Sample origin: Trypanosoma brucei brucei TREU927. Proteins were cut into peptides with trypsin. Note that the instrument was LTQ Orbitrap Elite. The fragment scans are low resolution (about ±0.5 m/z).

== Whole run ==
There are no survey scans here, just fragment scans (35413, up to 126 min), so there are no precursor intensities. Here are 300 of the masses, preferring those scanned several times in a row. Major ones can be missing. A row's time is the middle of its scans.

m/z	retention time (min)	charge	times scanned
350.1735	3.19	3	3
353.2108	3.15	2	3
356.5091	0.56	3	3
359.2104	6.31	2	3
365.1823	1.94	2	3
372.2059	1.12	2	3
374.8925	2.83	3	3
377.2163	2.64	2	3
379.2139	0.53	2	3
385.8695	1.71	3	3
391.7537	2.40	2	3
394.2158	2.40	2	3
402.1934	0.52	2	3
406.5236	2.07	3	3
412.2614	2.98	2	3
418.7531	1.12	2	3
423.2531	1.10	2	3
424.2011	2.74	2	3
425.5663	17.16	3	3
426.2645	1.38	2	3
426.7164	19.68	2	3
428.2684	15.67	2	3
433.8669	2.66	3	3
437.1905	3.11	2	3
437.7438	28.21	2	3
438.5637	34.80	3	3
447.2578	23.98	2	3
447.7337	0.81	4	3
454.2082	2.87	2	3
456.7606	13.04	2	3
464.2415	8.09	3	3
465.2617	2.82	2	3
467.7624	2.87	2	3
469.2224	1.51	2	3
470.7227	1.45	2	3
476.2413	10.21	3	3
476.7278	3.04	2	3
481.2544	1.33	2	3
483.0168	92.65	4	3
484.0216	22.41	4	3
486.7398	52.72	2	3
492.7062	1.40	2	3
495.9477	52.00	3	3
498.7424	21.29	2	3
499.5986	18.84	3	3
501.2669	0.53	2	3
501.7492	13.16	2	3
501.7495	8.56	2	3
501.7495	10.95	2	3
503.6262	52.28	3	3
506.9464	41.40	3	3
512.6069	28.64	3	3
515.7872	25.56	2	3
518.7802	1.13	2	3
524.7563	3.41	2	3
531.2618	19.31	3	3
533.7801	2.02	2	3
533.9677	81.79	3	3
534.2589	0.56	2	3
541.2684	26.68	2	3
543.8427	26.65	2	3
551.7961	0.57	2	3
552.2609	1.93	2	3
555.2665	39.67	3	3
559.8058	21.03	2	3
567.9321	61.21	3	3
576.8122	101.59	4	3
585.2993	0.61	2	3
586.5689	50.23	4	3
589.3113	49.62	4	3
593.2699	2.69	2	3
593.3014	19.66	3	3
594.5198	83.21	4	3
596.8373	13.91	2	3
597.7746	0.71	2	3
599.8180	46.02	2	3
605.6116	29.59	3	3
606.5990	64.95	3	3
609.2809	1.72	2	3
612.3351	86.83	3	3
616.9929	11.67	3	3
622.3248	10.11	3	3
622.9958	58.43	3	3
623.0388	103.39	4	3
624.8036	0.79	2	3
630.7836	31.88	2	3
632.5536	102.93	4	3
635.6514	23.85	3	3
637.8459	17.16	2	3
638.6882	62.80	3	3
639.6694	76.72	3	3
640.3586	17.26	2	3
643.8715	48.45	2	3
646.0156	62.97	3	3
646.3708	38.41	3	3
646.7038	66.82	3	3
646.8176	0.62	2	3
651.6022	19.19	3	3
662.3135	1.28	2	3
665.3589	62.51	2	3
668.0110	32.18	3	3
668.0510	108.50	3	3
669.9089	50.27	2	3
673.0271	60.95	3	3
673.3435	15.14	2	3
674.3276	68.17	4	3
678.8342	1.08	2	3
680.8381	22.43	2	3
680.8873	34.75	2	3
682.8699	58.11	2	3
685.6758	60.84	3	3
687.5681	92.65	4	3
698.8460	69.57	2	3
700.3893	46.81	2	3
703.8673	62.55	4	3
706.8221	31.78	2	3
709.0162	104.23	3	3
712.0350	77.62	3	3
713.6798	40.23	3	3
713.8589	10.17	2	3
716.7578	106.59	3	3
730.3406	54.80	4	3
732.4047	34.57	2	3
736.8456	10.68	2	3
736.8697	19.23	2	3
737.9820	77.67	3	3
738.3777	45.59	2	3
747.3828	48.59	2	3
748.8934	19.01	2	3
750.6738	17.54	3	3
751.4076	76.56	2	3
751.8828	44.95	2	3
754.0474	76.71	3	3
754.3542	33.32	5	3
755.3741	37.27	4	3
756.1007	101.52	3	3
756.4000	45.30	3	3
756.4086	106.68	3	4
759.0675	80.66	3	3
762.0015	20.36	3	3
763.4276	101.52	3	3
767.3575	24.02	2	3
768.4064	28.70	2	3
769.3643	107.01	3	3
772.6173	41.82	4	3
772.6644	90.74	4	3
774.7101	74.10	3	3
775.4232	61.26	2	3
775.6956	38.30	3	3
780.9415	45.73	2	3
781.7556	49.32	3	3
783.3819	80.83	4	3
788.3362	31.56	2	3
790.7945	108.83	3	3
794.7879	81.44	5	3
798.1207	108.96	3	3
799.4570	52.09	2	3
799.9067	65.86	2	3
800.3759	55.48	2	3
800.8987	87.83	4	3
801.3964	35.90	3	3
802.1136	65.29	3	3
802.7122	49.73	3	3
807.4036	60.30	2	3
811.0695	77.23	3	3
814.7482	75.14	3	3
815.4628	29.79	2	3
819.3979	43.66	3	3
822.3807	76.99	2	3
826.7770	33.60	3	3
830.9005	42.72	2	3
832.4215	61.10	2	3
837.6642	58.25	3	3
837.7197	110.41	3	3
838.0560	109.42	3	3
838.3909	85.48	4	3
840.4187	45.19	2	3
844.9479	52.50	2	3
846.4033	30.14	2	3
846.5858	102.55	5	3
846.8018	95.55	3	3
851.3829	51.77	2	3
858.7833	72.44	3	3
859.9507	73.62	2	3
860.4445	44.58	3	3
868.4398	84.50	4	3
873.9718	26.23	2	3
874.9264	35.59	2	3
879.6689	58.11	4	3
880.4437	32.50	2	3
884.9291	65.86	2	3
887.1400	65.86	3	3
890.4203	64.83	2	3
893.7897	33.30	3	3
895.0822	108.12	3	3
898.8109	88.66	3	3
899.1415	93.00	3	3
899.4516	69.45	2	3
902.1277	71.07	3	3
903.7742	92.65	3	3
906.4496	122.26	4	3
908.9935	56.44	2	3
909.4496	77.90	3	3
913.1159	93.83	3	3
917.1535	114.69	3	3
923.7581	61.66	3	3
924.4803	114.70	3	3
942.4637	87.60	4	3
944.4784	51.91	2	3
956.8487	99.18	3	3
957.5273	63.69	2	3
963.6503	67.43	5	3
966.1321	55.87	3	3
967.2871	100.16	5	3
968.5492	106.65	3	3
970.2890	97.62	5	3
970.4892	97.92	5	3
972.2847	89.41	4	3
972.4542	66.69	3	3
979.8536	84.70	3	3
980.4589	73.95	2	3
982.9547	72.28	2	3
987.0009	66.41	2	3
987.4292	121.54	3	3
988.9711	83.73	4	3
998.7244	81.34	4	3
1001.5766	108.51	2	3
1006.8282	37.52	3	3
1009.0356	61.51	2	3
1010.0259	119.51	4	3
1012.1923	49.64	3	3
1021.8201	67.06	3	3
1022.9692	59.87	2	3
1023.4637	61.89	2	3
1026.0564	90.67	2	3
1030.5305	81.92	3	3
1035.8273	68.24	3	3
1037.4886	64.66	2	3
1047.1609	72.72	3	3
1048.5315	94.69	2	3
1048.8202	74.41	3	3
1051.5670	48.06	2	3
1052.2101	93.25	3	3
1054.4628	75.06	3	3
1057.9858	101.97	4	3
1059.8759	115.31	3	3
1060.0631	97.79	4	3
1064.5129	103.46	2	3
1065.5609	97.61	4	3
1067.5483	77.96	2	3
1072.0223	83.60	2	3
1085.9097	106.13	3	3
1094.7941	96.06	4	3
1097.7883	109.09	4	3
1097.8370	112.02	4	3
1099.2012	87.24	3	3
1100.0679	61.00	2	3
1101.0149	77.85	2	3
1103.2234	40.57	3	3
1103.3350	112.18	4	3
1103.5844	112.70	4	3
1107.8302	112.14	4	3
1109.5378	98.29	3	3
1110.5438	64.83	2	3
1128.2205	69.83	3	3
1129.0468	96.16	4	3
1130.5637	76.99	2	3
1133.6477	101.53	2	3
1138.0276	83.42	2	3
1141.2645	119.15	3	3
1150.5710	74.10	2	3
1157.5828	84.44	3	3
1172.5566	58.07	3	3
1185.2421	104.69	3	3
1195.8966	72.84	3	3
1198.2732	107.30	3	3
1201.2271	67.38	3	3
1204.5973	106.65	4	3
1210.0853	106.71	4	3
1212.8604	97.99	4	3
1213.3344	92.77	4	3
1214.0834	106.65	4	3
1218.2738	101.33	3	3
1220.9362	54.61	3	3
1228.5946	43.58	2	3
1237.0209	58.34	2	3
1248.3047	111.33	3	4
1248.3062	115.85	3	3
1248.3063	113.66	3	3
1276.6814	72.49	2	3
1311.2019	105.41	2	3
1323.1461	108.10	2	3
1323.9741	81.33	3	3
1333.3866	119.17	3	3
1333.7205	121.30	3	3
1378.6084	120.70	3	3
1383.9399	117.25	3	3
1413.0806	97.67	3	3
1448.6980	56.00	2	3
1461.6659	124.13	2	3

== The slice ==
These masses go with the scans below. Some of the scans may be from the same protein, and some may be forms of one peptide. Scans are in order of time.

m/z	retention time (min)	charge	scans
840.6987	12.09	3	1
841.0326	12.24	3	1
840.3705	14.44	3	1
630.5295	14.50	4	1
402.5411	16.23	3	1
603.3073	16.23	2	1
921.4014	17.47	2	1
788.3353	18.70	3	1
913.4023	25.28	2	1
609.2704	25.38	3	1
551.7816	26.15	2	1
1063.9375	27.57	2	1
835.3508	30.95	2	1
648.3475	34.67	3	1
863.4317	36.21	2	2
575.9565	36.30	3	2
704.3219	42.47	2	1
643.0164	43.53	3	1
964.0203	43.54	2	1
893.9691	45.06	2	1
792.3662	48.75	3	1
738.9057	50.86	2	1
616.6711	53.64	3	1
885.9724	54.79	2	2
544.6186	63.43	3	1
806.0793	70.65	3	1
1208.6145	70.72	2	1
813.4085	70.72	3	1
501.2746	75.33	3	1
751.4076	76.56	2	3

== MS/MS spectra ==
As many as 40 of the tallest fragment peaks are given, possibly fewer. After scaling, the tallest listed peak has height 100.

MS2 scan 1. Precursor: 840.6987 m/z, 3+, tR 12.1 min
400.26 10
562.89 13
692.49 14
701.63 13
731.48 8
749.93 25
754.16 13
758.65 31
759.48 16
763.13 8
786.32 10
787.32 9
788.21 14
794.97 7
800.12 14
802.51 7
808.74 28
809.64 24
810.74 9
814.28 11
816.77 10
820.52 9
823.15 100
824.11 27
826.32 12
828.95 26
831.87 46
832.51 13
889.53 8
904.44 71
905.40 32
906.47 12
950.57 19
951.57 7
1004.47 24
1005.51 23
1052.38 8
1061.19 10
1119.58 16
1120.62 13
Proposed sequence: RGADTSSLTN[Deamidated]DVC[Carbamidomethyl]HTPQGSEC[Carbamidomethyl]AR
Confidence: fairly high
Protein: Uncharacterized protein (25N14.155, Q586K2)
Peak identities:
- b4, 400.26
- y12-H2O++, 692.49
- y12++, 701.63
- b14++ or y13++, 758.65
- b15-H2O++, 800.12
- b15++, 808.74
- y14++, 816.77
- b9, 889.53
- y8, 904.44
- y8 M+1, 905.40
- b10, 1004.47
- y9, 1005.51
- y19++, 1061.19
- b11, 1119.58
- b11 M+1, 1120.62

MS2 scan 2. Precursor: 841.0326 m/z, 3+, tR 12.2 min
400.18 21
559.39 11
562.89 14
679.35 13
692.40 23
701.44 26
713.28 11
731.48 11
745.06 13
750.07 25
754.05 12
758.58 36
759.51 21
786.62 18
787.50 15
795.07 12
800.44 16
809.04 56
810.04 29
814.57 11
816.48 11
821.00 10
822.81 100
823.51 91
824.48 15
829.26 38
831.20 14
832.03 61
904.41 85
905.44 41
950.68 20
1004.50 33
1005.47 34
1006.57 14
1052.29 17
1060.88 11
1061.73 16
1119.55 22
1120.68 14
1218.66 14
Proposed sequence: RGADTSSLTN[Deamidated]DVC[Carbamidomethyl]HTPQGSEC[Carbamidomethyl]AR with an M+1 precursor
Confidence: low
Protein: Uncharacterized protein (25N14.155, Q586K2), if the peptide is right
Peak identities:
- b4, 400.18
- y6, 679.35
- y12-H2O++, 692.40
- y12++, 701.44
- b14++, 758.58
- b15++, 809.04
- y14++, 816.48
- y8, 904.41
- y8 M+1, 905.44
- b10, 1004.50
- y9, 1005.47
- y9 M+1, 1006.57
- y19++, 1060.88
- b11, 1119.55
- b11 M+1, 1120.68
- b12, 1218.66

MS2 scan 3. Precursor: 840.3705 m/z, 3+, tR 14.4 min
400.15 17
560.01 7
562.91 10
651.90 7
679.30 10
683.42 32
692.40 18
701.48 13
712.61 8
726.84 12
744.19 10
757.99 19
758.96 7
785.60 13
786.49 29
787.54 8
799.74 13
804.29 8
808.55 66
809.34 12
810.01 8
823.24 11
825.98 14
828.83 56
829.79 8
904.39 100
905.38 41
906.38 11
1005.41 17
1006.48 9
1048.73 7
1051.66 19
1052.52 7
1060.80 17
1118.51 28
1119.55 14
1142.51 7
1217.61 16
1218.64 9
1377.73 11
Compared with scan 1, the neutral mass is about 0.98 Da lighter. Shared peaks include scan 1's b4, b15++, y8, y9, y12++ and y19++.
Proposed sequence: RGADTSSLTNDVC[Carbamidomethyl]HTPQGSEC[Carbamidomethyl]AR
Confidence: fairly high
Protein: Uncharacterized protein (25N14.155, Q586K2)
Peak identities:
- b4, 400.15
- b11++, 560.01
- y11++, 651.90
- y6, 679.30
- y12-H2O++, 692.40
- y12++, 701.48
- b14++, 757.99
- b15++, 808.55
- y8, 904.39
- y8 M+1, 905.38
- y9, 1005.41
- y9 M+1, 1006.48
- b20-H2O++, 1048.73
- y19-H2O++, 1051.66
- y19++, 1060.80
- b11, 1118.51
- b11 M+1, 1119.55
- y10, 1142.51
- b12, 1217.61
- b12 M+1, 1218.64
- b13, 1377.73

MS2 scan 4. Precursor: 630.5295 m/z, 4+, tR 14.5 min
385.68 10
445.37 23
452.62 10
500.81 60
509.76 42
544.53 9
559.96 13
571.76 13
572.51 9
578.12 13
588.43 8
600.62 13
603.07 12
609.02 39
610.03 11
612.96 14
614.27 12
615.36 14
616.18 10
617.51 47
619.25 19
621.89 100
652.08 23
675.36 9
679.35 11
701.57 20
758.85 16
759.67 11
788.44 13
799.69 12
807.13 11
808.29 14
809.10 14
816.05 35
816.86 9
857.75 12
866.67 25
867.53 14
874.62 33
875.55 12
Proposed sequence: RGADTSSLTNDVC[Carbamidomethyl]HTPQGSEC[Carbamidomethyl]AR
Confidence: high
Protein: Uncharacterized protein (25N14.155, Q586K2)
Peak identities:
- y8++, 452.62
- b5, 500.81
- b11++ or a6, 559.96
- b12++, 609.02
- y5, 621.89
- y7, 807.13
- b15++, 808.29
- y14++, 816.05

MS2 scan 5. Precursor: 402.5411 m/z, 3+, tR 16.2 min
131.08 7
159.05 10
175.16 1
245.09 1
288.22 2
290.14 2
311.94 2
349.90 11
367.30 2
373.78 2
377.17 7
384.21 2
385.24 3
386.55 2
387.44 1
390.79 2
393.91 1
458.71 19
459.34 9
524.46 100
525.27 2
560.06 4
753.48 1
Proposed sequence: SAMYLQIHSR
Confidence: high
Protein: Dehydrogenase-like protein (Tb03.27F10.410, Q57WY0)
Peak identities:
- a2, 131.08
- b2, 159.05
- y5-H2O++, 311.94
- y8+++, 349.90
- y9+++, 373.78
- y6++, 377.17
- y7++, 458.71
- y8++, 524.46
- y9++, 560.06
- y6, 753.48

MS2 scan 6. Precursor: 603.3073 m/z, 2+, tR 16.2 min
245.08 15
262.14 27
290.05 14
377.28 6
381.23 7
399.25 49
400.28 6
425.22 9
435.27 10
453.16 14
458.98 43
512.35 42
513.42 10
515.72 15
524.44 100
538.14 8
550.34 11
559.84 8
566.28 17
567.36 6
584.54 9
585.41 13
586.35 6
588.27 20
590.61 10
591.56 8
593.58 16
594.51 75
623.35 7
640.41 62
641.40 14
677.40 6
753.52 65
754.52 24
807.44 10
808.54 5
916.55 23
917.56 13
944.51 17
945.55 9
Same neutral mass as scan 5, at another charge and at about the same time. The peaks in common include that scan's y6, y6++, y7++, y8++ and y9++.
Proposed sequence: SAMYLQIHSR
Confidence: high
Protein: Dehydrogenase-like protein (Tb03.27F10.410, Q57WY0)
Peak identities:
- y2-NH3, 245.08
- a3 or y2, 262.14
- b3, 290.05
- y6++, 377.28
- y3-H2O, 381.23
- y3, 399.25
- y3 M+1, 400.28
- a4, 425.22
- b4-H2O, 435.27
- b4, 453.16
- y7++, 458.98
- y4, 512.35
- y4 M+1, 513.42
- y8++, 524.44
- y9++, 559.84
- b5, 566.28
- b5 M+1, 567.36
- prec-H2O++, 594.51
- y5-NH3, 623.35
- y5, 640.41
- y5 M+1, 641.40
- b6-NH3, 677.40
- y6, 753.52
- y6 M+1, 754.52
- b7, 807.44
- b7 M+1, 808.54
- y7, 916.55
- y7 M+1, 917.56
- b8, 944.51
- b8 M+1, 945.55

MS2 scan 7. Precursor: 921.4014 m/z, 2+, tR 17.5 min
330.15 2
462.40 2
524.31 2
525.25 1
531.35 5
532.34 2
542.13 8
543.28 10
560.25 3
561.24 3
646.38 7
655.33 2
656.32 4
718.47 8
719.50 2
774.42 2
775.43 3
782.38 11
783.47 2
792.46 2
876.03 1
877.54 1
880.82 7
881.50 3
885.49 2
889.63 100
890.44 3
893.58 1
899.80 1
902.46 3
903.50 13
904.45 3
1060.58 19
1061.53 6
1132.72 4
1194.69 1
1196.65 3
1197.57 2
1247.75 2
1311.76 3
Proposed sequence: RVC[Carbamidomethyl]DDLSVDGATC[Carbamidomethyl]AM[Oxidation]R
Confidence: fairly high
Protein: Dehydrogenase-like protein (Tb03.27F10.410, Q57WY0)
Peak identities:
- b4, 531.35
- b4 M+1, 532.34
- y10++, 542.13
- b5, 646.38
- y12++, 656.32
- y7, 782.38
- y7 M+1, 783.47
- b9, 1060.58
- b9 M+1, 1061.53
- y11, 1196.65
- y11 M+1, 1197.57
- y12, 1311.76

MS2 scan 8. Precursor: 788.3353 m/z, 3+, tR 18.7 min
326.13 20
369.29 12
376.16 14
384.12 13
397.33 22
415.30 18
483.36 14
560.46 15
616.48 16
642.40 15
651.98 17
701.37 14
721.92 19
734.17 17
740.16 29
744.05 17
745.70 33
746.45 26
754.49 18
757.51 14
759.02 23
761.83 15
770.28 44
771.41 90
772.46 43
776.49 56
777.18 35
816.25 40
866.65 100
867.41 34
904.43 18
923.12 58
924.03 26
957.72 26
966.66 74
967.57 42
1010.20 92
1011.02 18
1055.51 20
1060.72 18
Compared with scan 3, this peptide measures about 156.11 Da lighter. Recurring here: scan 3's y8, y11++, y12++ and y19++.
Proposed sequence: GADTSSLTNDVC[Carbamidomethyl]HTPQGSEC[Carbamidomethyl]AR
Confidence: fairly high
Protein: Uncharacterized protein (25N14.155, Q586K2)
Peak identities:
- y11++, 651.98
- y12++, 701.37
- y20+++, 745.70
- y13++, 759.02
- y14++, 816.25
- y15++, 866.65
- y8, 904.43
- y16++, 923.12
- y17++, 966.66
- y18++, 1010.20
- y19++, 1060.72

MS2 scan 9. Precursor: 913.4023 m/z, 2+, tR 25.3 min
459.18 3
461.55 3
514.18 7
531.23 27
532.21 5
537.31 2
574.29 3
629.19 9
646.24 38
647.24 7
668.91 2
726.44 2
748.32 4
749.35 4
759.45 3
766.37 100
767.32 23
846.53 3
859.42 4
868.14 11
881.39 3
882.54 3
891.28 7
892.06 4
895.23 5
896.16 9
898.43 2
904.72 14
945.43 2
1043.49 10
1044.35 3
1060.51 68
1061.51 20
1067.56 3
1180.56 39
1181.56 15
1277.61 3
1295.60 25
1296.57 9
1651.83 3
Compared with scan 7, this peptide measures about 16.00 Da lighter. The peaks in common include that scan's b4, b5 and b9. Moved by the same mass: that scan's y7 to 766.37, y11 to 1180.56, y12 to 1295.60.
Proposed sequence: RVC[Carbamidomethyl]DDLSVDGATC[Carbamidomethyl]AMR
Confidence: high
Protein: Dehydrogenase-like protein (Tb03.27F10.410, Q57WY0)
Peak identities:
- b4-NH3, 514.18
- b4, 531.23
- b4 M+1, 532.21
- y4, 537.31
- b5-NH3, 629.19
- b5, 646.24
- b5 M+1, 647.24
- y7-H2O, 748.32
- b6, 759.45
- y7, 766.37
- y7 M+1, 767.32
- b7, 846.53
- y8, 881.39
- prec-H2O++, 904.72
- b8, 945.43
- b9-NH3, 1043.49
- b9-NH3 M+1, 1044.35
- b9, 1060.51
- b9 M+1, 1061.51
- y10, 1067.56
- y11, 1180.56
- y11 M+1, 1181.56
- y12-H2O, 1277.61
- y12, 1295.60
- y12 M+1, 1296.57

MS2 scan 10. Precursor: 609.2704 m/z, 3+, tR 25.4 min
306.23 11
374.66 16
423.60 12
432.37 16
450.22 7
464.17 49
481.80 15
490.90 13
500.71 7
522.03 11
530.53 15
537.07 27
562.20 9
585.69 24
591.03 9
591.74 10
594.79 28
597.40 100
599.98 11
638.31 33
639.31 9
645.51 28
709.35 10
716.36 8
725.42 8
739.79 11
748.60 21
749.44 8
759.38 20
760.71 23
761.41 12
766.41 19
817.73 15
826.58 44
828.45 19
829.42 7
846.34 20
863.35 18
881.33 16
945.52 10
The same neutral mass as scan 9, in a different charge state and at about the same time. Recurring here: that scan's b6, b7, b8, y7 and y8.
Proposed sequence: RVC[Carbamidomethyl]DDLSVDGATC[Carbamidomethyl]AMR
Confidence: high
Protein: Dehydrogenase-like protein (Tb03.27F10.410, Q57WY0)
Peak identities:
- y2, 306.23
- b7++, 423.60
- y8-H2O++, 432.37
- b8-H2O++, 464.17
- y9++, 490.90
- y11++, 591.03
- b11++, 594.79
- y5, 638.31
- y5 M+1, 639.31
- b12++, 645.51
- y6, 709.35
- b13-H2O++, 716.36
- b13++, 725.42
- b6, 759.38
- b14++, 760.71
- y7, 766.41
- b15++, 826.58
- b7-H2O, 828.45
- b7, 846.34
- y8-H2O, 863.35
- y8, 881.33
- b8, 945.52

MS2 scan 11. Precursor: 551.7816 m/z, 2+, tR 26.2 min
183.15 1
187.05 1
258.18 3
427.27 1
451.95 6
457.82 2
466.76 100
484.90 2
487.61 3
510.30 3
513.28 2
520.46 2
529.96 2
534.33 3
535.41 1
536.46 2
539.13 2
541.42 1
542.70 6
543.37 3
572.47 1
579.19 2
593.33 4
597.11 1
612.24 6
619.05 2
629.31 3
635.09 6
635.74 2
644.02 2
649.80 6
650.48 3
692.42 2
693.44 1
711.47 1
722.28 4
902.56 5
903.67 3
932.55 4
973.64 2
Proposed sequence: GLPIEGEMTR
Confidence: fairly high
Protein: Uncharacterized protein (25N14.155, Q586K2)
Peak identities:
- y2-H2O, 258.18
- y8++, 466.76
- b5, 510.30
- y4, 536.46
- y5, 593.33
- y6, 722.28
- y8, 932.55

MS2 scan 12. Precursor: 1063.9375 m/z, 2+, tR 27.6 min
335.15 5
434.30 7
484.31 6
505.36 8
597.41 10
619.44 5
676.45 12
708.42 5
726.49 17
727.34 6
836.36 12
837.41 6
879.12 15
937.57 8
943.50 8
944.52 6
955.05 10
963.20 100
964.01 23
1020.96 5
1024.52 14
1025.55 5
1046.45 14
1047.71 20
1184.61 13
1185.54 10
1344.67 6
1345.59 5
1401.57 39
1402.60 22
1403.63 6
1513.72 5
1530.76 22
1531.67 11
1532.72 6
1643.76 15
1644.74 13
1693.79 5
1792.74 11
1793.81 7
Proposed sequence: SDPALLEGC[Carbamidomethyl]C[Carbamidomethyl]STC[Carbamidomethyl]GNAVC[Carbamidomethyl]R
Confidence: high
Protein: Uncharacterized protein (25N14.155, Q586K2)
Peak identities:
- y2, 335.15
- y3, 434.30
- b5, 484.31
- y4, 505.36
- b6, 597.41
- y5, 619.44
- y6, 676.45
- b7-H2O, 708.42
- b7, 726.49
- b7 M+1, 727.34
- y7, 836.36
- y7 M+1, 837.41
- y15++, 879.12
- y8, 937.57
- b9, 943.50
- y17++, 963.20
- y9, 1024.52
- y9 M+1, 1025.55
- y10, 1184.61
- y10 M+1, 1185.54
- y11, 1344.67
- y11 M+1, 1345.59
- y12, 1401.57
- y12 M+1, 1402.60
- y13-NH3, 1513.72
- y13, 1530.76
- y13 M+1, 1531.67
- y14, 1643.76
- y14 M+1, 1644.74
- b16, 1693.79
- b17, 1792.74
- b17 M+1, 1793.81

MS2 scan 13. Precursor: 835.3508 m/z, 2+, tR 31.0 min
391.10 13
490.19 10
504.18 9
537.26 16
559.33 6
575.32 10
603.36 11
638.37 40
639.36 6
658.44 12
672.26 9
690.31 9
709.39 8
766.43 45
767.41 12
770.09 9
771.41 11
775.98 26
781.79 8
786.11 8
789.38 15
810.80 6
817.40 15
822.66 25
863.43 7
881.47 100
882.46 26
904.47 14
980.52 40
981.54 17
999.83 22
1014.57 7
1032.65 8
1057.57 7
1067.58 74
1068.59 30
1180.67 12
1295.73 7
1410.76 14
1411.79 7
Relative to scan 10, the neutral mass is about 156.10 Da lighter. Recurring here: scan 10's y5, y6, y7 and y8. Shifted by that mass: scan 10's b6 to 603.36 (b5 here), b7 to 690.31 (b6 here), b8 to 789.38 (b7 here).
Proposed sequence: VC[Carbamidomethyl]DDLSVDGATC[Carbamidomethyl]AMR
Confidence: high
Protein: Dehydrogenase-like protein (Tb03.27F10.410, Q57WY0)
Peak identities:
- b4, 490.19
- y4, 537.26
- a5, 575.32
- b5, 603.36
- y5, 638.37
- y5 M+1, 639.36
- b6-H2O, 672.26
- b6, 690.31
- y6, 709.39
- y7, 766.43
- y7 M+1, 767.41
- b7-H2O, 771.41
- y14++, 786.11
- b7, 789.38
- y8-H2O, 863.43
- y8, 881.47
- y8 M+1, 882.46
- b8, 904.47
- y9, 980.52
- y9 M+1, 981.54
- b10-H2O, 1014.57
- b10, 1032.65
- y10, 1067.58
- y10 M+1, 1068.59
- y11, 1180.67
- y12, 1295.73
- y13, 1410.76
- y13 M+1, 1411.79

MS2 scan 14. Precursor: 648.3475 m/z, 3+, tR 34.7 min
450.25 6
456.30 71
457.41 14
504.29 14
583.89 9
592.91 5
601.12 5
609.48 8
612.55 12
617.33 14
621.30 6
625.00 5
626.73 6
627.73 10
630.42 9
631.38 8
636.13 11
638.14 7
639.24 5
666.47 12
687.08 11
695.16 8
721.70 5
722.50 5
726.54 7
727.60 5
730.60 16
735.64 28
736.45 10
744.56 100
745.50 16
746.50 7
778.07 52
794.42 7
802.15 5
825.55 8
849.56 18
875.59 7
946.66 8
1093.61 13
Proposed sequence: RSLNVGVVGMGNM[Oxidation]GVPIAR
Confidence: medium
Other possibilities: RSLNVGVVGM[Oxidation]GNMGVPIAR, very low
Localization is not certain.
Protein: Dehydrogenase-like protein (Tb03.27F10.410, Q57WY0)
Peak identities, taking the likeliest candidate:
- y4, 456.30
- y4 M+1, 457.41
- b12-H2O++, 583.89
- b12++, 592.91
- y6, 612.55
- b13++, 666.47
- b14++, 695.16
- b7, 726.54
- b15-H2O++, 735.64
- b15++, 744.56
- b8, 825.55
- b17++, 849.56

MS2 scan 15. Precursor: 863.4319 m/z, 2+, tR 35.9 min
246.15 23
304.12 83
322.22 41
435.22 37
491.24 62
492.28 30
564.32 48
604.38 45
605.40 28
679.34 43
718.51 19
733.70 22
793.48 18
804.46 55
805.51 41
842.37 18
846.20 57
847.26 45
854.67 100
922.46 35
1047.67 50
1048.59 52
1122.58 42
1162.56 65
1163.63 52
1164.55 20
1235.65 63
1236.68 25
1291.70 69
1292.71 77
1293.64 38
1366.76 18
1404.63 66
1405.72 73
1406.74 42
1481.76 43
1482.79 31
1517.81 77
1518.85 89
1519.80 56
Proposed sequence: HALLEDNESLIMNAR
Confidence: high
Protein: Dehydrogenase-like protein (Tb03.27F10.410, Q57WY0)
Peak identities:
- y2, 246.15
- b3-H2O, 304.12
- b3, 322.22
- b4, 435.22
- y4, 491.24
- b5, 564.32
- y5, 604.38
- b6, 679.34
- b7, 793.48
- y7, 804.46
- prec-H2O++, 854.67
- b8, 922.46
- y9, 1047.67
- b10, 1122.58
- y10, 1162.56
- y10 M+1, 1163.63
- b11, 1235.65
- b11 M+1, 1236.68
- y11, 1291.70
- b12, 1366.76
- y12, 1404.63
- y12 M+1, 1405.72
- y13, 1517.81
- y13 M+1, 1518.85

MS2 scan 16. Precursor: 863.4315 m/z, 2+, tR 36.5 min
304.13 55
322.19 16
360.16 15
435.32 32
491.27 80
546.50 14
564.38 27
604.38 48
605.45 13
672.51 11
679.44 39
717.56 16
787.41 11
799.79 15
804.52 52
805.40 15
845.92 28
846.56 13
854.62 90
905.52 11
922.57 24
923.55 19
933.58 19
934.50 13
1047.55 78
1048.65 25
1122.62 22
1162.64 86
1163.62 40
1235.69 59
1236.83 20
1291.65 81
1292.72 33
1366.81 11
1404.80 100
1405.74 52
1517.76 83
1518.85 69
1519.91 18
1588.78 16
The same precursor as scan 15. Recurring here: that scan's y4, y5, y7, y9, y10, y11, y12 and y13.
Proposed sequence: HALLEDNESLIMNAR
Confidence: high
Protein: Dehydrogenase-like protein (Tb03.27F10.410, Q57WY0)
Peak identities:
- b3, 322.19
- y3, 360.16
- b4, 435.32
- y4, 491.27
- b5-H2O, 546.50
- b5, 564.38
- y5, 604.38
- y5 M+1, 605.45
- b6, 679.44
- y6, 717.56
- y7-NH3, 787.41
- y7, 804.52
- y7 M+1, 805.40
- prec-H2O++, 854.62
- b8-NH3, 905.52
- b8, 922.57
- y8, 933.58
- y8 M+1, 934.50
- y9, 1047.55
- y9 M+1, 1048.65
- b10, 1122.62
- y10, 1162.64
- y10 M+1, 1163.62
- b11, 1235.69
- b11 M+1, 1236.83
- y11, 1291.65
- y11 M+1, 1292.72
- b12, 1366.81
- y12, 1404.80
- y12 M+1, 1405.74
- y13, 1517.76
- y13 M+1, 1518.85
- y14, 1588.78

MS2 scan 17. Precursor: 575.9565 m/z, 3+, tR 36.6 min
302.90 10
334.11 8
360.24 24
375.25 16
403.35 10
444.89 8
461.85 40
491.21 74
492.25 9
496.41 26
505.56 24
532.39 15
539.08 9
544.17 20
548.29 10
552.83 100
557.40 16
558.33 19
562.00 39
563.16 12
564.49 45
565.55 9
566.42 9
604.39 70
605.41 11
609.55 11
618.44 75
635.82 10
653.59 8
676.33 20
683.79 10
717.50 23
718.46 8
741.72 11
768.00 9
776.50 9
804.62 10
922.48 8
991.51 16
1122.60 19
The same neutral mass as scan 16, at another charge and at about the same time. Shared peaks include that scan's b5, b8, b10, y3, y4, y5, y6 and y7.
Proposed sequence: HALLEDNESLIMNAR
Confidence: high
Protein: Dehydrogenase-like protein (Tb03.27F10.410, Q57WY0)
Peak identities:
- y5++, 302.90
- y3, 360.24
- b8++, 461.85
- y4, 491.21
- y4 M+1, 492.25
- b9-H2O++, 496.41
- b9++, 505.56
- b10-H2O++, 552.83
- b10++, 562.00
- b5, 564.49
- b5 M+1, 565.55
- y5, 604.39
- y5 M+1, 605.41
- b11-H2O++, 609.55
- b11++, 618.44
- b12++, 683.79
- y6, 717.50
- y6 M+1, 718.46
- b14++, 776.50
- y7, 804.62
- b8, 922.48
- b9-H2O, 991.51
- b10, 1122.60

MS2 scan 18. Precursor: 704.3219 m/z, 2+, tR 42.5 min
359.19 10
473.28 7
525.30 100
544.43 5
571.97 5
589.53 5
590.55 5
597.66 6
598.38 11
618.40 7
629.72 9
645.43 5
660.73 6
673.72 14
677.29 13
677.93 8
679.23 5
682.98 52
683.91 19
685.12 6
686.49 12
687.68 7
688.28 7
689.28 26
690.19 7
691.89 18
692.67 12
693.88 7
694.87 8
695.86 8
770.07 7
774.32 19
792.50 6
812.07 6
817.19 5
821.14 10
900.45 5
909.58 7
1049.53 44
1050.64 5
Proposed sequence: DGWPC[Carbamidomethyl]FTAPASAK
Confidence: fairly high
Protein: Uncharacterized protein (25N14.155, Q586K2)
Peak identities:
- b3, 359.19
- y5, 473.28
- y10++, 525.30
- y6, 544.43
- b5-H2O, 598.38
- y11++, 618.40
- y7, 645.43
- y8-H2O, 774.32
- y8, 792.50
- y10, 1049.53
- y10 M+1, 1050.64

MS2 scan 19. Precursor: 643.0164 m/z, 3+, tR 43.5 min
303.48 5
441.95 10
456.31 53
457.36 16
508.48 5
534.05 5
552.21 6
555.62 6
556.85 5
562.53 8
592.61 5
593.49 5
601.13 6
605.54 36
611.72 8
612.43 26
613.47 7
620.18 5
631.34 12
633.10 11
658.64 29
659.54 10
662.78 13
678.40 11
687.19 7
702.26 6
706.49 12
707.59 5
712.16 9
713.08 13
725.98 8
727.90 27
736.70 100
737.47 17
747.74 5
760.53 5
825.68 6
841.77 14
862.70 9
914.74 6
Proposed sequence: RSLNVGVVGMGNMGVPIAR
Confidence: high
Protein: Dehydrogenase-like protein (Tb03.27F10.410, Q57WY0)
Peak identities:
- b9++, 441.95
- y4, 456.31
- y4 M+1, 457.36
- y6, 612.43
- y6 M+1, 613.47
- b13++, 658.64
- b14++, 687.19
- b15++, 736.70
- b8, 825.68
- b17++, 841.77

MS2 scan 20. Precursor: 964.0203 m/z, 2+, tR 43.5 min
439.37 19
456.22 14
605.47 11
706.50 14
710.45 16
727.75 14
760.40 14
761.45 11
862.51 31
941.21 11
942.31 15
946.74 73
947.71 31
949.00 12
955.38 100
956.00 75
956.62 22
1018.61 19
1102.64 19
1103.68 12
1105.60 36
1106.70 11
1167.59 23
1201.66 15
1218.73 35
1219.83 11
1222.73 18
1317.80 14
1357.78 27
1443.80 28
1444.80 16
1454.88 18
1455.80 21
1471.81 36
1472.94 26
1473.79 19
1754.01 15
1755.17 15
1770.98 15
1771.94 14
Proposed sequence: RSLNVGVVGMGNMGVPIAR
Confidence: fairly high
Protein: Dehydrogenase-like protein (Tb03.27F10.410, Q57WY0)
Peak identities:
- y4-NH3, 439.37
- y4, 456.22
- prec-H2O++, 955.38
- prec-NH3++, 956.00
- y11, 1102.64
- y11 M+1, 1103.68
- b12-NH3, 1167.59
- y12, 1201.66
- y14, 1357.78
- a15, 1443.80
- b15-NH3, 1454.88
- b15, 1471.81
- b15 M+1, 1472.94
- y18-NH3, 1754.01
- y18-NH3 M+1, 1755.17
- y18, 1770.98
- y18 M+1, 1771.94

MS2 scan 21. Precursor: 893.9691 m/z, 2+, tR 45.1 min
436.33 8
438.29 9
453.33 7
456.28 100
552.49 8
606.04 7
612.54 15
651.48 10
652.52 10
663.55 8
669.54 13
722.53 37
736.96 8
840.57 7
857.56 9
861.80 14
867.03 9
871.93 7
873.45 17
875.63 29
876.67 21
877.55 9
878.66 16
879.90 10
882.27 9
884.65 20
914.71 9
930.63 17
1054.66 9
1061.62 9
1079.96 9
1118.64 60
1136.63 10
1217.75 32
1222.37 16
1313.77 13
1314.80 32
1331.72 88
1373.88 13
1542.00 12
Relative to scan 20, the neutral mass is about 140.10 Da lighter. Shared peaks include that scan's y4. Shifted by that mass: that scan's b15 to 1331.72 (b14 here), y12 to 1061.62 (y10 here), y14 to 1217.75 (y12 here).
Proposed sequence: SLNVGVVGMGNM[Oxidation]GVPIAR
Confidence: fairly high
Other possibilities: SLNVGVVGM[Oxidation]GNMGVPIAR, very low
Localization is not certain.
Protein: Dehydrogenase-like protein (Tb03.27F10.410, Q57WY0)
Peak identities, taking the likeliest candidate:
- b5-H2O, 453.33
- y4, 456.28
- b6-H2O, 552.49
- y6, 612.54
- b7-H2O, 651.48
- b7-NH3, 652.52
- b7, 669.54
- y15++, 736.96
- b9-NH3, 840.57
- b9, 857.56
- y8, 873.45
- b10, 914.71
- y9, 930.63
- y10, 1061.62
- y11, 1118.64
- y12, 1217.75
- b14-H2O, 1313.77
- b14-NH3, 1314.80
- b14, 1331.72
- y14, 1373.88
- b16, 1542.00

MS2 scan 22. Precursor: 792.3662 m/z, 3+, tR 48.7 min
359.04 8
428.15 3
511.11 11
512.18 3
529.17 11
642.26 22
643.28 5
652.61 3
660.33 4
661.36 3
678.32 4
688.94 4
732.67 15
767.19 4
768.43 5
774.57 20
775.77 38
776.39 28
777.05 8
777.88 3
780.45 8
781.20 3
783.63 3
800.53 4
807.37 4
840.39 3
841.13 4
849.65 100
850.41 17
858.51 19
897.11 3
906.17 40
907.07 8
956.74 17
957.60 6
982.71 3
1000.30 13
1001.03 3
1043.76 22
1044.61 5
Proposed sequence: EC[Carbamidomethyl]SSTLFSSNDFTVASTLGSHK
Confidence: high
Protein: Uncharacterized protein (25N14.155, Q586K2)
Peak identities:
- b3-H2O, 359.04
- y4, 428.15
- y6, 642.26
- y6 M+1, 643.28
- b6, 678.32
- y13++, 688.94
- y14++, 732.67
- y15++, 775.77
- y8, 800.53
- y16++, 849.65
- b16-H2O++, 858.51
- y17++, 906.17
- y18++, 956.74
- y10 or y19++, 1000.30
- y20++, 1043.76

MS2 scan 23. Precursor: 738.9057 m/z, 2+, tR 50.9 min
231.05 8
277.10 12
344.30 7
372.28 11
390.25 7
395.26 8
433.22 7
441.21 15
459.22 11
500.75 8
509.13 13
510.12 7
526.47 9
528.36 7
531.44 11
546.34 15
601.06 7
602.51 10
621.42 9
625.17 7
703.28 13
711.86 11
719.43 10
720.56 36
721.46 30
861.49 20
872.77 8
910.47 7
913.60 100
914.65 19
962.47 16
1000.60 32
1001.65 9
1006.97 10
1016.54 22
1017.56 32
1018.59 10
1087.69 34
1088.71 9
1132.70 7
Proposed sequence: EFISSPLTATLAAR
Confidence: high
Protein: Uncharacterized protein (25N14.155, Q586K2)
Peak identities:
- b2, 277.10
- b3-H2O, 372.28
- b3, 390.25
- b4-H2O, 459.22
- y10++, 500.75
- y5, 531.44
- b5-H2O, 546.34
- y12++, 601.06
- y6, 602.51
- y7, 703.28
- y9, 913.60
- y9 M+1, 914.65
- y10, 1000.60
- y10 M+1, 1001.65
- y11, 1087.69
- y11 M+1, 1088.71
- a11, 1132.70

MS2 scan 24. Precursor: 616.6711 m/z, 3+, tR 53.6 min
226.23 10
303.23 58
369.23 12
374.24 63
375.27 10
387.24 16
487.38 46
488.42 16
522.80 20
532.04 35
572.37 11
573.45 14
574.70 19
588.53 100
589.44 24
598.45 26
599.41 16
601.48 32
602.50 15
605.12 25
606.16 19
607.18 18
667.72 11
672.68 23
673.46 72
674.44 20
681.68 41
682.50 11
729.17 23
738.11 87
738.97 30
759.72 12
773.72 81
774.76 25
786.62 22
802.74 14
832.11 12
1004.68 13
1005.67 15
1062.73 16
Proposed sequence: IHTGPIPQSMLWLAGAR
Confidence: fairly high
Protein: Uncharacterized protein (25N14.155, Q586K2)
Peak identities:
- y3, 303.23
- y4, 374.24
- y4 M+1, 375.27
- y5, 487.38
- y5 M+1, 488.42
- b10-H2O++, 522.80
- b10++, 532.04
- b11++, 588.53
- b6-H2O, 601.48
- b6-H2O M+1, 602.50
- y6, 673.46
- y6 M+1, 674.44
- b12++, 681.68
- b13-H2O++, 729.17
- b13++, 738.11
- b14++, 773.72
- y7, 786.62
- y9, 1004.68
- b10, 1062.73

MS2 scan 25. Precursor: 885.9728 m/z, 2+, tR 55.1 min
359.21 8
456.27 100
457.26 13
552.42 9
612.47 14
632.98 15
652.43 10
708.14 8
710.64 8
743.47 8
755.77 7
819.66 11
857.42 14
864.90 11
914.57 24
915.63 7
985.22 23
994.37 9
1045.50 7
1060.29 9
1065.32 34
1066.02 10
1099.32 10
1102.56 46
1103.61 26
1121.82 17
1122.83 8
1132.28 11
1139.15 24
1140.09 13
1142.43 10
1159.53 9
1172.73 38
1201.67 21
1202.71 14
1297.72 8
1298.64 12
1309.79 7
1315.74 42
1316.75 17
Against scan 21, the neutral mass is about 15.99 Da lighter. The peaks in common include scan 21's y4 and y6. Shifted by that mass: that scan's b14 to 1315.74, y10 to 1045.50, y11 to 1102.56, y12 to 1201.67.
Proposed sequence: SLNVGVVGMGNMGVPIAR
Confidence: high
Protein: Dehydrogenase-like protein (Tb03.27F10.410, Q57WY0)
Peak identities:
- y3, 359.21
- y4, 456.27
- y4 M+1, 457.26
- b6-H2O, 552.42
- y6, 612.47
- b7-NH3, 652.43
- y7, 743.47
- b9 or y8, 857.42
- y9 or b10, 914.57
- y10, 1045.50
- y11, 1102.56
- y11 M+1, 1103.61
- b12, 1159.53
- y12, 1201.67
- y12 M+1, 1202.71
- b14-H2O, 1297.72
- b14-NH3, 1298.64
- b14, 1315.74
- b14 M+1, 1316.75

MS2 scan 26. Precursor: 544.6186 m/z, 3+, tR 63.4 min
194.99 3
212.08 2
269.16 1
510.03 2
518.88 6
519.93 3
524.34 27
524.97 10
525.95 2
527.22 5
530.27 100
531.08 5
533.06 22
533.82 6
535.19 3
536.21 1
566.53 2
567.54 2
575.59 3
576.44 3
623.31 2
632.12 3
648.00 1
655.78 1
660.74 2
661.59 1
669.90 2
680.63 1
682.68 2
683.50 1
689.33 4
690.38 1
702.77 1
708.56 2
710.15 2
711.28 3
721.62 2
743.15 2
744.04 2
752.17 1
Proposed sequence: no reliable match

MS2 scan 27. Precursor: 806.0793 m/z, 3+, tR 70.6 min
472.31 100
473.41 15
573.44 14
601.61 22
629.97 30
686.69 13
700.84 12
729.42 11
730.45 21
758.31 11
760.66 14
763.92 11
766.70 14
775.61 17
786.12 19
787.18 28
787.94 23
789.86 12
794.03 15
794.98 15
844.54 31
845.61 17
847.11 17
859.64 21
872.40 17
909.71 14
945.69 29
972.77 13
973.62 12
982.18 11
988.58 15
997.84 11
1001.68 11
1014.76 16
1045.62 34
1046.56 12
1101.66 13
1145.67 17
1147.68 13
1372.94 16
Proposed sequence: YVVNPTAVTAELIGEEEEPLSR
Confidence: high
Protein: Uncharacterized protein (25N14.155, Q586K2)
Peak identities:
- y4, 472.31
- y4 M+1, 473.41
- b5, 573.44
- b12++, 629.97
- b13++, 686.69
- y12++, 700.84
- y6, 730.45
- y14++, 787.18
- b8, 844.54
- b8 M+1, 845.61
- y7, 859.64
- y16++, 872.40
- b9, 945.69
- y8, 988.58
- y9, 1045.62
- y9 M+1, 1046.56
- b11, 1145.67

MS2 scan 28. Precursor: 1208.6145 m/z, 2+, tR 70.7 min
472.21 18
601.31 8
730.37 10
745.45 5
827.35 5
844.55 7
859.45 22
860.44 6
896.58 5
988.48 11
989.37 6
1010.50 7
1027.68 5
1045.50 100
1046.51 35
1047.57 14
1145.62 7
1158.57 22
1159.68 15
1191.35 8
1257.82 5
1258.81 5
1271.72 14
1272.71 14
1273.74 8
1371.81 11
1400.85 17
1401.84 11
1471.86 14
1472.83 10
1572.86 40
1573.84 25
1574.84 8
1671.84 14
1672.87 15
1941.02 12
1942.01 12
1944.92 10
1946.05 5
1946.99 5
The same neutral mass as scan 27, in a different charge state and at about the same time. Recurring here: that scan's b8, b11, y4, y6, y7, y8 and y9.
Proposed sequence: YVVNPTAVTAELIGEEEEPLSR
Confidence: high
Protein: Uncharacterized protein (25N14.155, Q586K2)
Peak identities:
- y4, 472.21
- y5, 601.31
- y6, 730.37
- b7, 745.45
- b8, 844.55
- y7, 859.45
- y7 M+1, 860.44
- y8, 988.48
- y8 M+1, 989.37
- y9, 1045.50
- y9 M+1, 1046.51
- b11, 1145.62
- y10, 1158.57
- y10 M+1, 1159.68
- b12, 1258.81
- y11, 1271.72
- y11 M+1, 1272.71
- b13, 1371.81
- y12 or a14, 1400.85
- y13, 1471.86
- y13 M+1, 1472.83
- y14, 1572.86
- y14 M+1, 1573.84
- y15, 1671.84
- y15 M+1, 1672.87
- y18, 1941.02
- y18 M+1, 1942.01
- b18, 1944.92
- b18 M+1, 1946.05

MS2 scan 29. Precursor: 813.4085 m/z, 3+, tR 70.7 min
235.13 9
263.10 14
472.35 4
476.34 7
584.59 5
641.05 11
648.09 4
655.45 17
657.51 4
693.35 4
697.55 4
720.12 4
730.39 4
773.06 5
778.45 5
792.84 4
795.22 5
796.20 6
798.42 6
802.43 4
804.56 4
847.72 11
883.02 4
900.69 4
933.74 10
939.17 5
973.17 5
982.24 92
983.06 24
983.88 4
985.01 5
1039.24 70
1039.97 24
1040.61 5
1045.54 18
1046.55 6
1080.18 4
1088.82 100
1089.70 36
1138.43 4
Proposed sequence: YVVNPTAVTAELIGEEEEPLSR plus a sodium ion in place of a proton (+21.982 Da), site not determined
Confidence: low
Protein: Uncharacterized protein (25N14.155, Q586K2), if the peptide is right
Peak identities:
- a2, 235.13
- b2, 263.10
- y4, 472.35
- b4, 476.34
- b12++, 641.05
- b6-NH3, 657.51
- b13++, 697.55
- y6, 730.39
- y15++, 847.72
- y16++, 883.02
- y17++, 933.74
- y18-H2O++, 973.17
- y18++, 982.24
- y19++, 1039.24
- y9, 1045.54
- y9 M+1, 1046.55
- y20++, 1088.82
- y21++, 1138.43

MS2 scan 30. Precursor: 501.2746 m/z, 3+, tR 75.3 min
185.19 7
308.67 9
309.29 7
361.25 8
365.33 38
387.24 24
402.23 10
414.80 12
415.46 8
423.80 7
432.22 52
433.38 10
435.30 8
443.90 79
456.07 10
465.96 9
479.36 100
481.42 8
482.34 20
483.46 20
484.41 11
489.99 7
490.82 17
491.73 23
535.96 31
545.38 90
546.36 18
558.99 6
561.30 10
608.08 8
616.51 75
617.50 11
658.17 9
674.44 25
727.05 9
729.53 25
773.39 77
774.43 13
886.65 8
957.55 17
Proposed sequence: WC[Carbamidomethyl]DVIVLALADVK
Confidence: high
Protein: Dehydrogenase-like protein (Tb03.27F10.410, Q57WY0)
Peak identities:
- y6++, 308.67
- y3, 361.25
- y7++, 365.33
- b6++, 387.24
- y8++, 414.80
- y4, 432.22
- y4 M+1, 433.38
- b7++, 443.90
- b8++, 479.36
- b9++, 535.96
- y5, 545.38
- y5 M+1, 546.36
- b4, 561.30
- y6, 616.51
- y6 M+1, 617.50
- b5, 674.44
- y7, 729.53
- b6, 773.39
- b6 M+1, 774.43
- b7, 886.65
- b8, 957.55

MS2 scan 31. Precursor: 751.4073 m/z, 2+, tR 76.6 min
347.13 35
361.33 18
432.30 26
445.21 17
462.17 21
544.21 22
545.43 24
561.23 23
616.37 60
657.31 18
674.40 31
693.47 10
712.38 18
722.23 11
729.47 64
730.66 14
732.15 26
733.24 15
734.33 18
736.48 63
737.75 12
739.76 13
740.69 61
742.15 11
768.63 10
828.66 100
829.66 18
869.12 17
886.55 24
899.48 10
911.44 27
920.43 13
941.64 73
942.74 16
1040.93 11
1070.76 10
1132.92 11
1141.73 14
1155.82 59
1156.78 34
Same neutral mass as scan 30, at another charge. Recurring here: that scan's b4, b5, b7, y3, y4, y5, y6 and y7.
Proposed sequence: WC[Carbamidomethyl]DVIVLALADVK
Confidence: high
Protein: Dehydrogenase-like protein (Tb03.27F10.410, Q57WY0)
Peak identities:
- b2, 347.13
- y3, 361.33
- y4, 432.30
- b3-NH3, 445.21
- b3, 462.17
- y5, 545.43
- b4, 561.23
- y6, 616.37
- b5, 674.40
- y7, 729.47
- y7 M+1, 730.66
- y8, 828.66
- y8 M+1, 829.66
- b7, 886.55
- y9, 941.64
- y9 M+1, 942.74
- b9, 1070.76
- b10, 1141.73
- y11, 1155.82
- y11 M+1, 1156.78

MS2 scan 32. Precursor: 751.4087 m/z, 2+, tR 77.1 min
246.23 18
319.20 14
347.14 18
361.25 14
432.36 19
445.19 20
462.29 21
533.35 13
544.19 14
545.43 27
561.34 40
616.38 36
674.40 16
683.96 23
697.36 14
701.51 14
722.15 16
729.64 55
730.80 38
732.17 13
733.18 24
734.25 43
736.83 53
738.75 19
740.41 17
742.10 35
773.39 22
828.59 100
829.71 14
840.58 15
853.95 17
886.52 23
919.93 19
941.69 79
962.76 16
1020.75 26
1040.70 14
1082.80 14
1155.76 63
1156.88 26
Same neutral mass as scan 30, in a different charge state, but 2 min later. Recurring here: that scan's b5, b6, b7, y3, y4, y5, y6 and y7.
Proposed sequence: WC[Carbamidomethyl]DVIVLALADVK
Confidence: high
Protein: Dehydrogenase-like protein (Tb03.27F10.410, Q57WY0)
Peak identities:
- y2, 246.23
- a2, 319.20
- b2, 347.14
- y3, 361.25
- y4, 432.36
- b3-NH3, 445.19
- b3, 462.29
- a4, 533.35
- y5, 545.43
- b4, 561.34
- y6, 616.38
- b5, 674.40
- y7, 729.64
- prec-H2O++, 742.10
- b6, 773.39
- y8, 828.59
- y8 M+1, 829.71
- b7, 886.52
- y9, 941.69
- y10, 1040.70
- y11, 1155.76
- y11 M+1, 1156.88

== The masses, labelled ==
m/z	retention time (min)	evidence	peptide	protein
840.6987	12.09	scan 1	RGADTSSLTN[Deamidated]DVC[Carbamidomethyl]HTPQGSEC[Carbamidomethyl]AR	25N14.155
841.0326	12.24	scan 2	RGADTSSLTN[Deamidated]DVC[Carbamidomethyl]HTPQGSEC[Carbamidomethyl]AR with an M+1 precursor (uncertain)	25N14.155, if the peptide is right
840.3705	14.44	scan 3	RGADTSSLTNDVC[Carbamidomethyl]HTPQGSEC[Carbamidomethyl]AR	25N14.155
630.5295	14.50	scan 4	RGADTSSLTNDVC[Carbamidomethyl]HTPQGSEC[Carbamidomethyl]AR	25N14.155
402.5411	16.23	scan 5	SAMYLQIHSR	Tb03.27F10.410
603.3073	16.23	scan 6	SAMYLQIHSR	Tb03.27F10.410
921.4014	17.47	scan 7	RVC[Carbamidomethyl]DDLSVDGATC[Carbamidomethyl]AM[Oxidation]R	Tb03.27F10.410
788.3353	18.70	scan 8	GADTSSLTNDVC[Carbamidomethyl]HTPQGSEC[Carbamidomethyl]AR	25N14.155
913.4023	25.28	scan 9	RVC[Carbamidomethyl]DDLSVDGATC[Carbamidomethyl]AMR	Tb03.27F10.410
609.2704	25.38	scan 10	RVC[Carbamidomethyl]DDLSVDGATC[Carbamidomethyl]AMR	Tb03.27F10.410
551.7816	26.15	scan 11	GLPIEGEMTR	25N14.155
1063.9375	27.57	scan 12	SDPALLEGC[Carbamidomethyl]C[Carbamidomethyl]STC[Carbamidomethyl]GNAVC[Carbamidomethyl]R	25N14.155
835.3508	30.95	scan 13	VC[Carbamidomethyl]DDLSVDGATC[Carbamidomethyl]AMR	Tb03.27F10.410
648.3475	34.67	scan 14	RSLNVGVVGMGNM[Oxidation]GVPIAR (site uncertain)	Tb03.27F10.410
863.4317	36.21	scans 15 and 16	HALLEDNESLIMNAR	Tb03.27F10.410
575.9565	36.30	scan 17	HALLEDNESLIMNAR	Tb03.27F10.410
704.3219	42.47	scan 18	DGWPC[Carbamidomethyl]FTAPASAK	25N14.155
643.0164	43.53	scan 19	RSLNVGVVGMGNMGVPIAR	Tb03.27F10.410
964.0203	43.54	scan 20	RSLNVGVVGMGNMGVPIAR	Tb03.27F10.410
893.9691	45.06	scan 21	SLNVGVVGMGNM[Oxidation]GVPIAR (site uncertain)	Tb03.27F10.410
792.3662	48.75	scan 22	EC[Carbamidomethyl]SSTLFSSNDFTVASTLGSHK	25N14.155
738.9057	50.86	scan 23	EFISSPLTATLAAR	25N14.155
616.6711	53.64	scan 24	IHTGPIPQSMLWLAGAR	25N14.155
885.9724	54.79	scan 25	SLNVGVVGMGNMGVPIAR	Tb03.27F10.410
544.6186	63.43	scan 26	no label	-
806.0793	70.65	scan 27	YVVNPTAVTAELIGEEEEPLSR	25N14.155
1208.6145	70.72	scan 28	YVVNPTAVTAELIGEEEEPLSR	25N14.155
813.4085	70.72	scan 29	YVVNPTAVTAELIGEEEEPLSR with a sodium ion in place of a proton (+21.982 Da) (unlocalised) (only a guess)	25N14.155, if the peptide is right
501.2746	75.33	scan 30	WC[Carbamidomethyl]DVIVLALADVK	Tb03.27F10.410
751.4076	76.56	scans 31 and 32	WC[Carbamidomethyl]DVIVLALADVK	Tb03.27F10.410

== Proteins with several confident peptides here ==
- Scans 1, 3, 4, 8, 11, 12, 18, 22, 23, 24, 27 and 28: 9 peptides of Uncharacterized protein (25N14.155, Q586K2). These scans cover residues 28-44, 50-72, 142-176, 210-233, 260-278 and 289-310 of its 313 residues. Scans 2 and 29 may belong here too.
- Scans 5, 6, 7, 9, 10, 13, 14, 15, 16, 17, 19, 20, 21, 25, 30, 31 and 32: 7 peptides of Dehydrogenase-like protein (Tb03.27F10.410, Q57WY0). These scans cover residues 6-24, 32-41, 48-63, 74-86 and 90-104 of its 370 residues.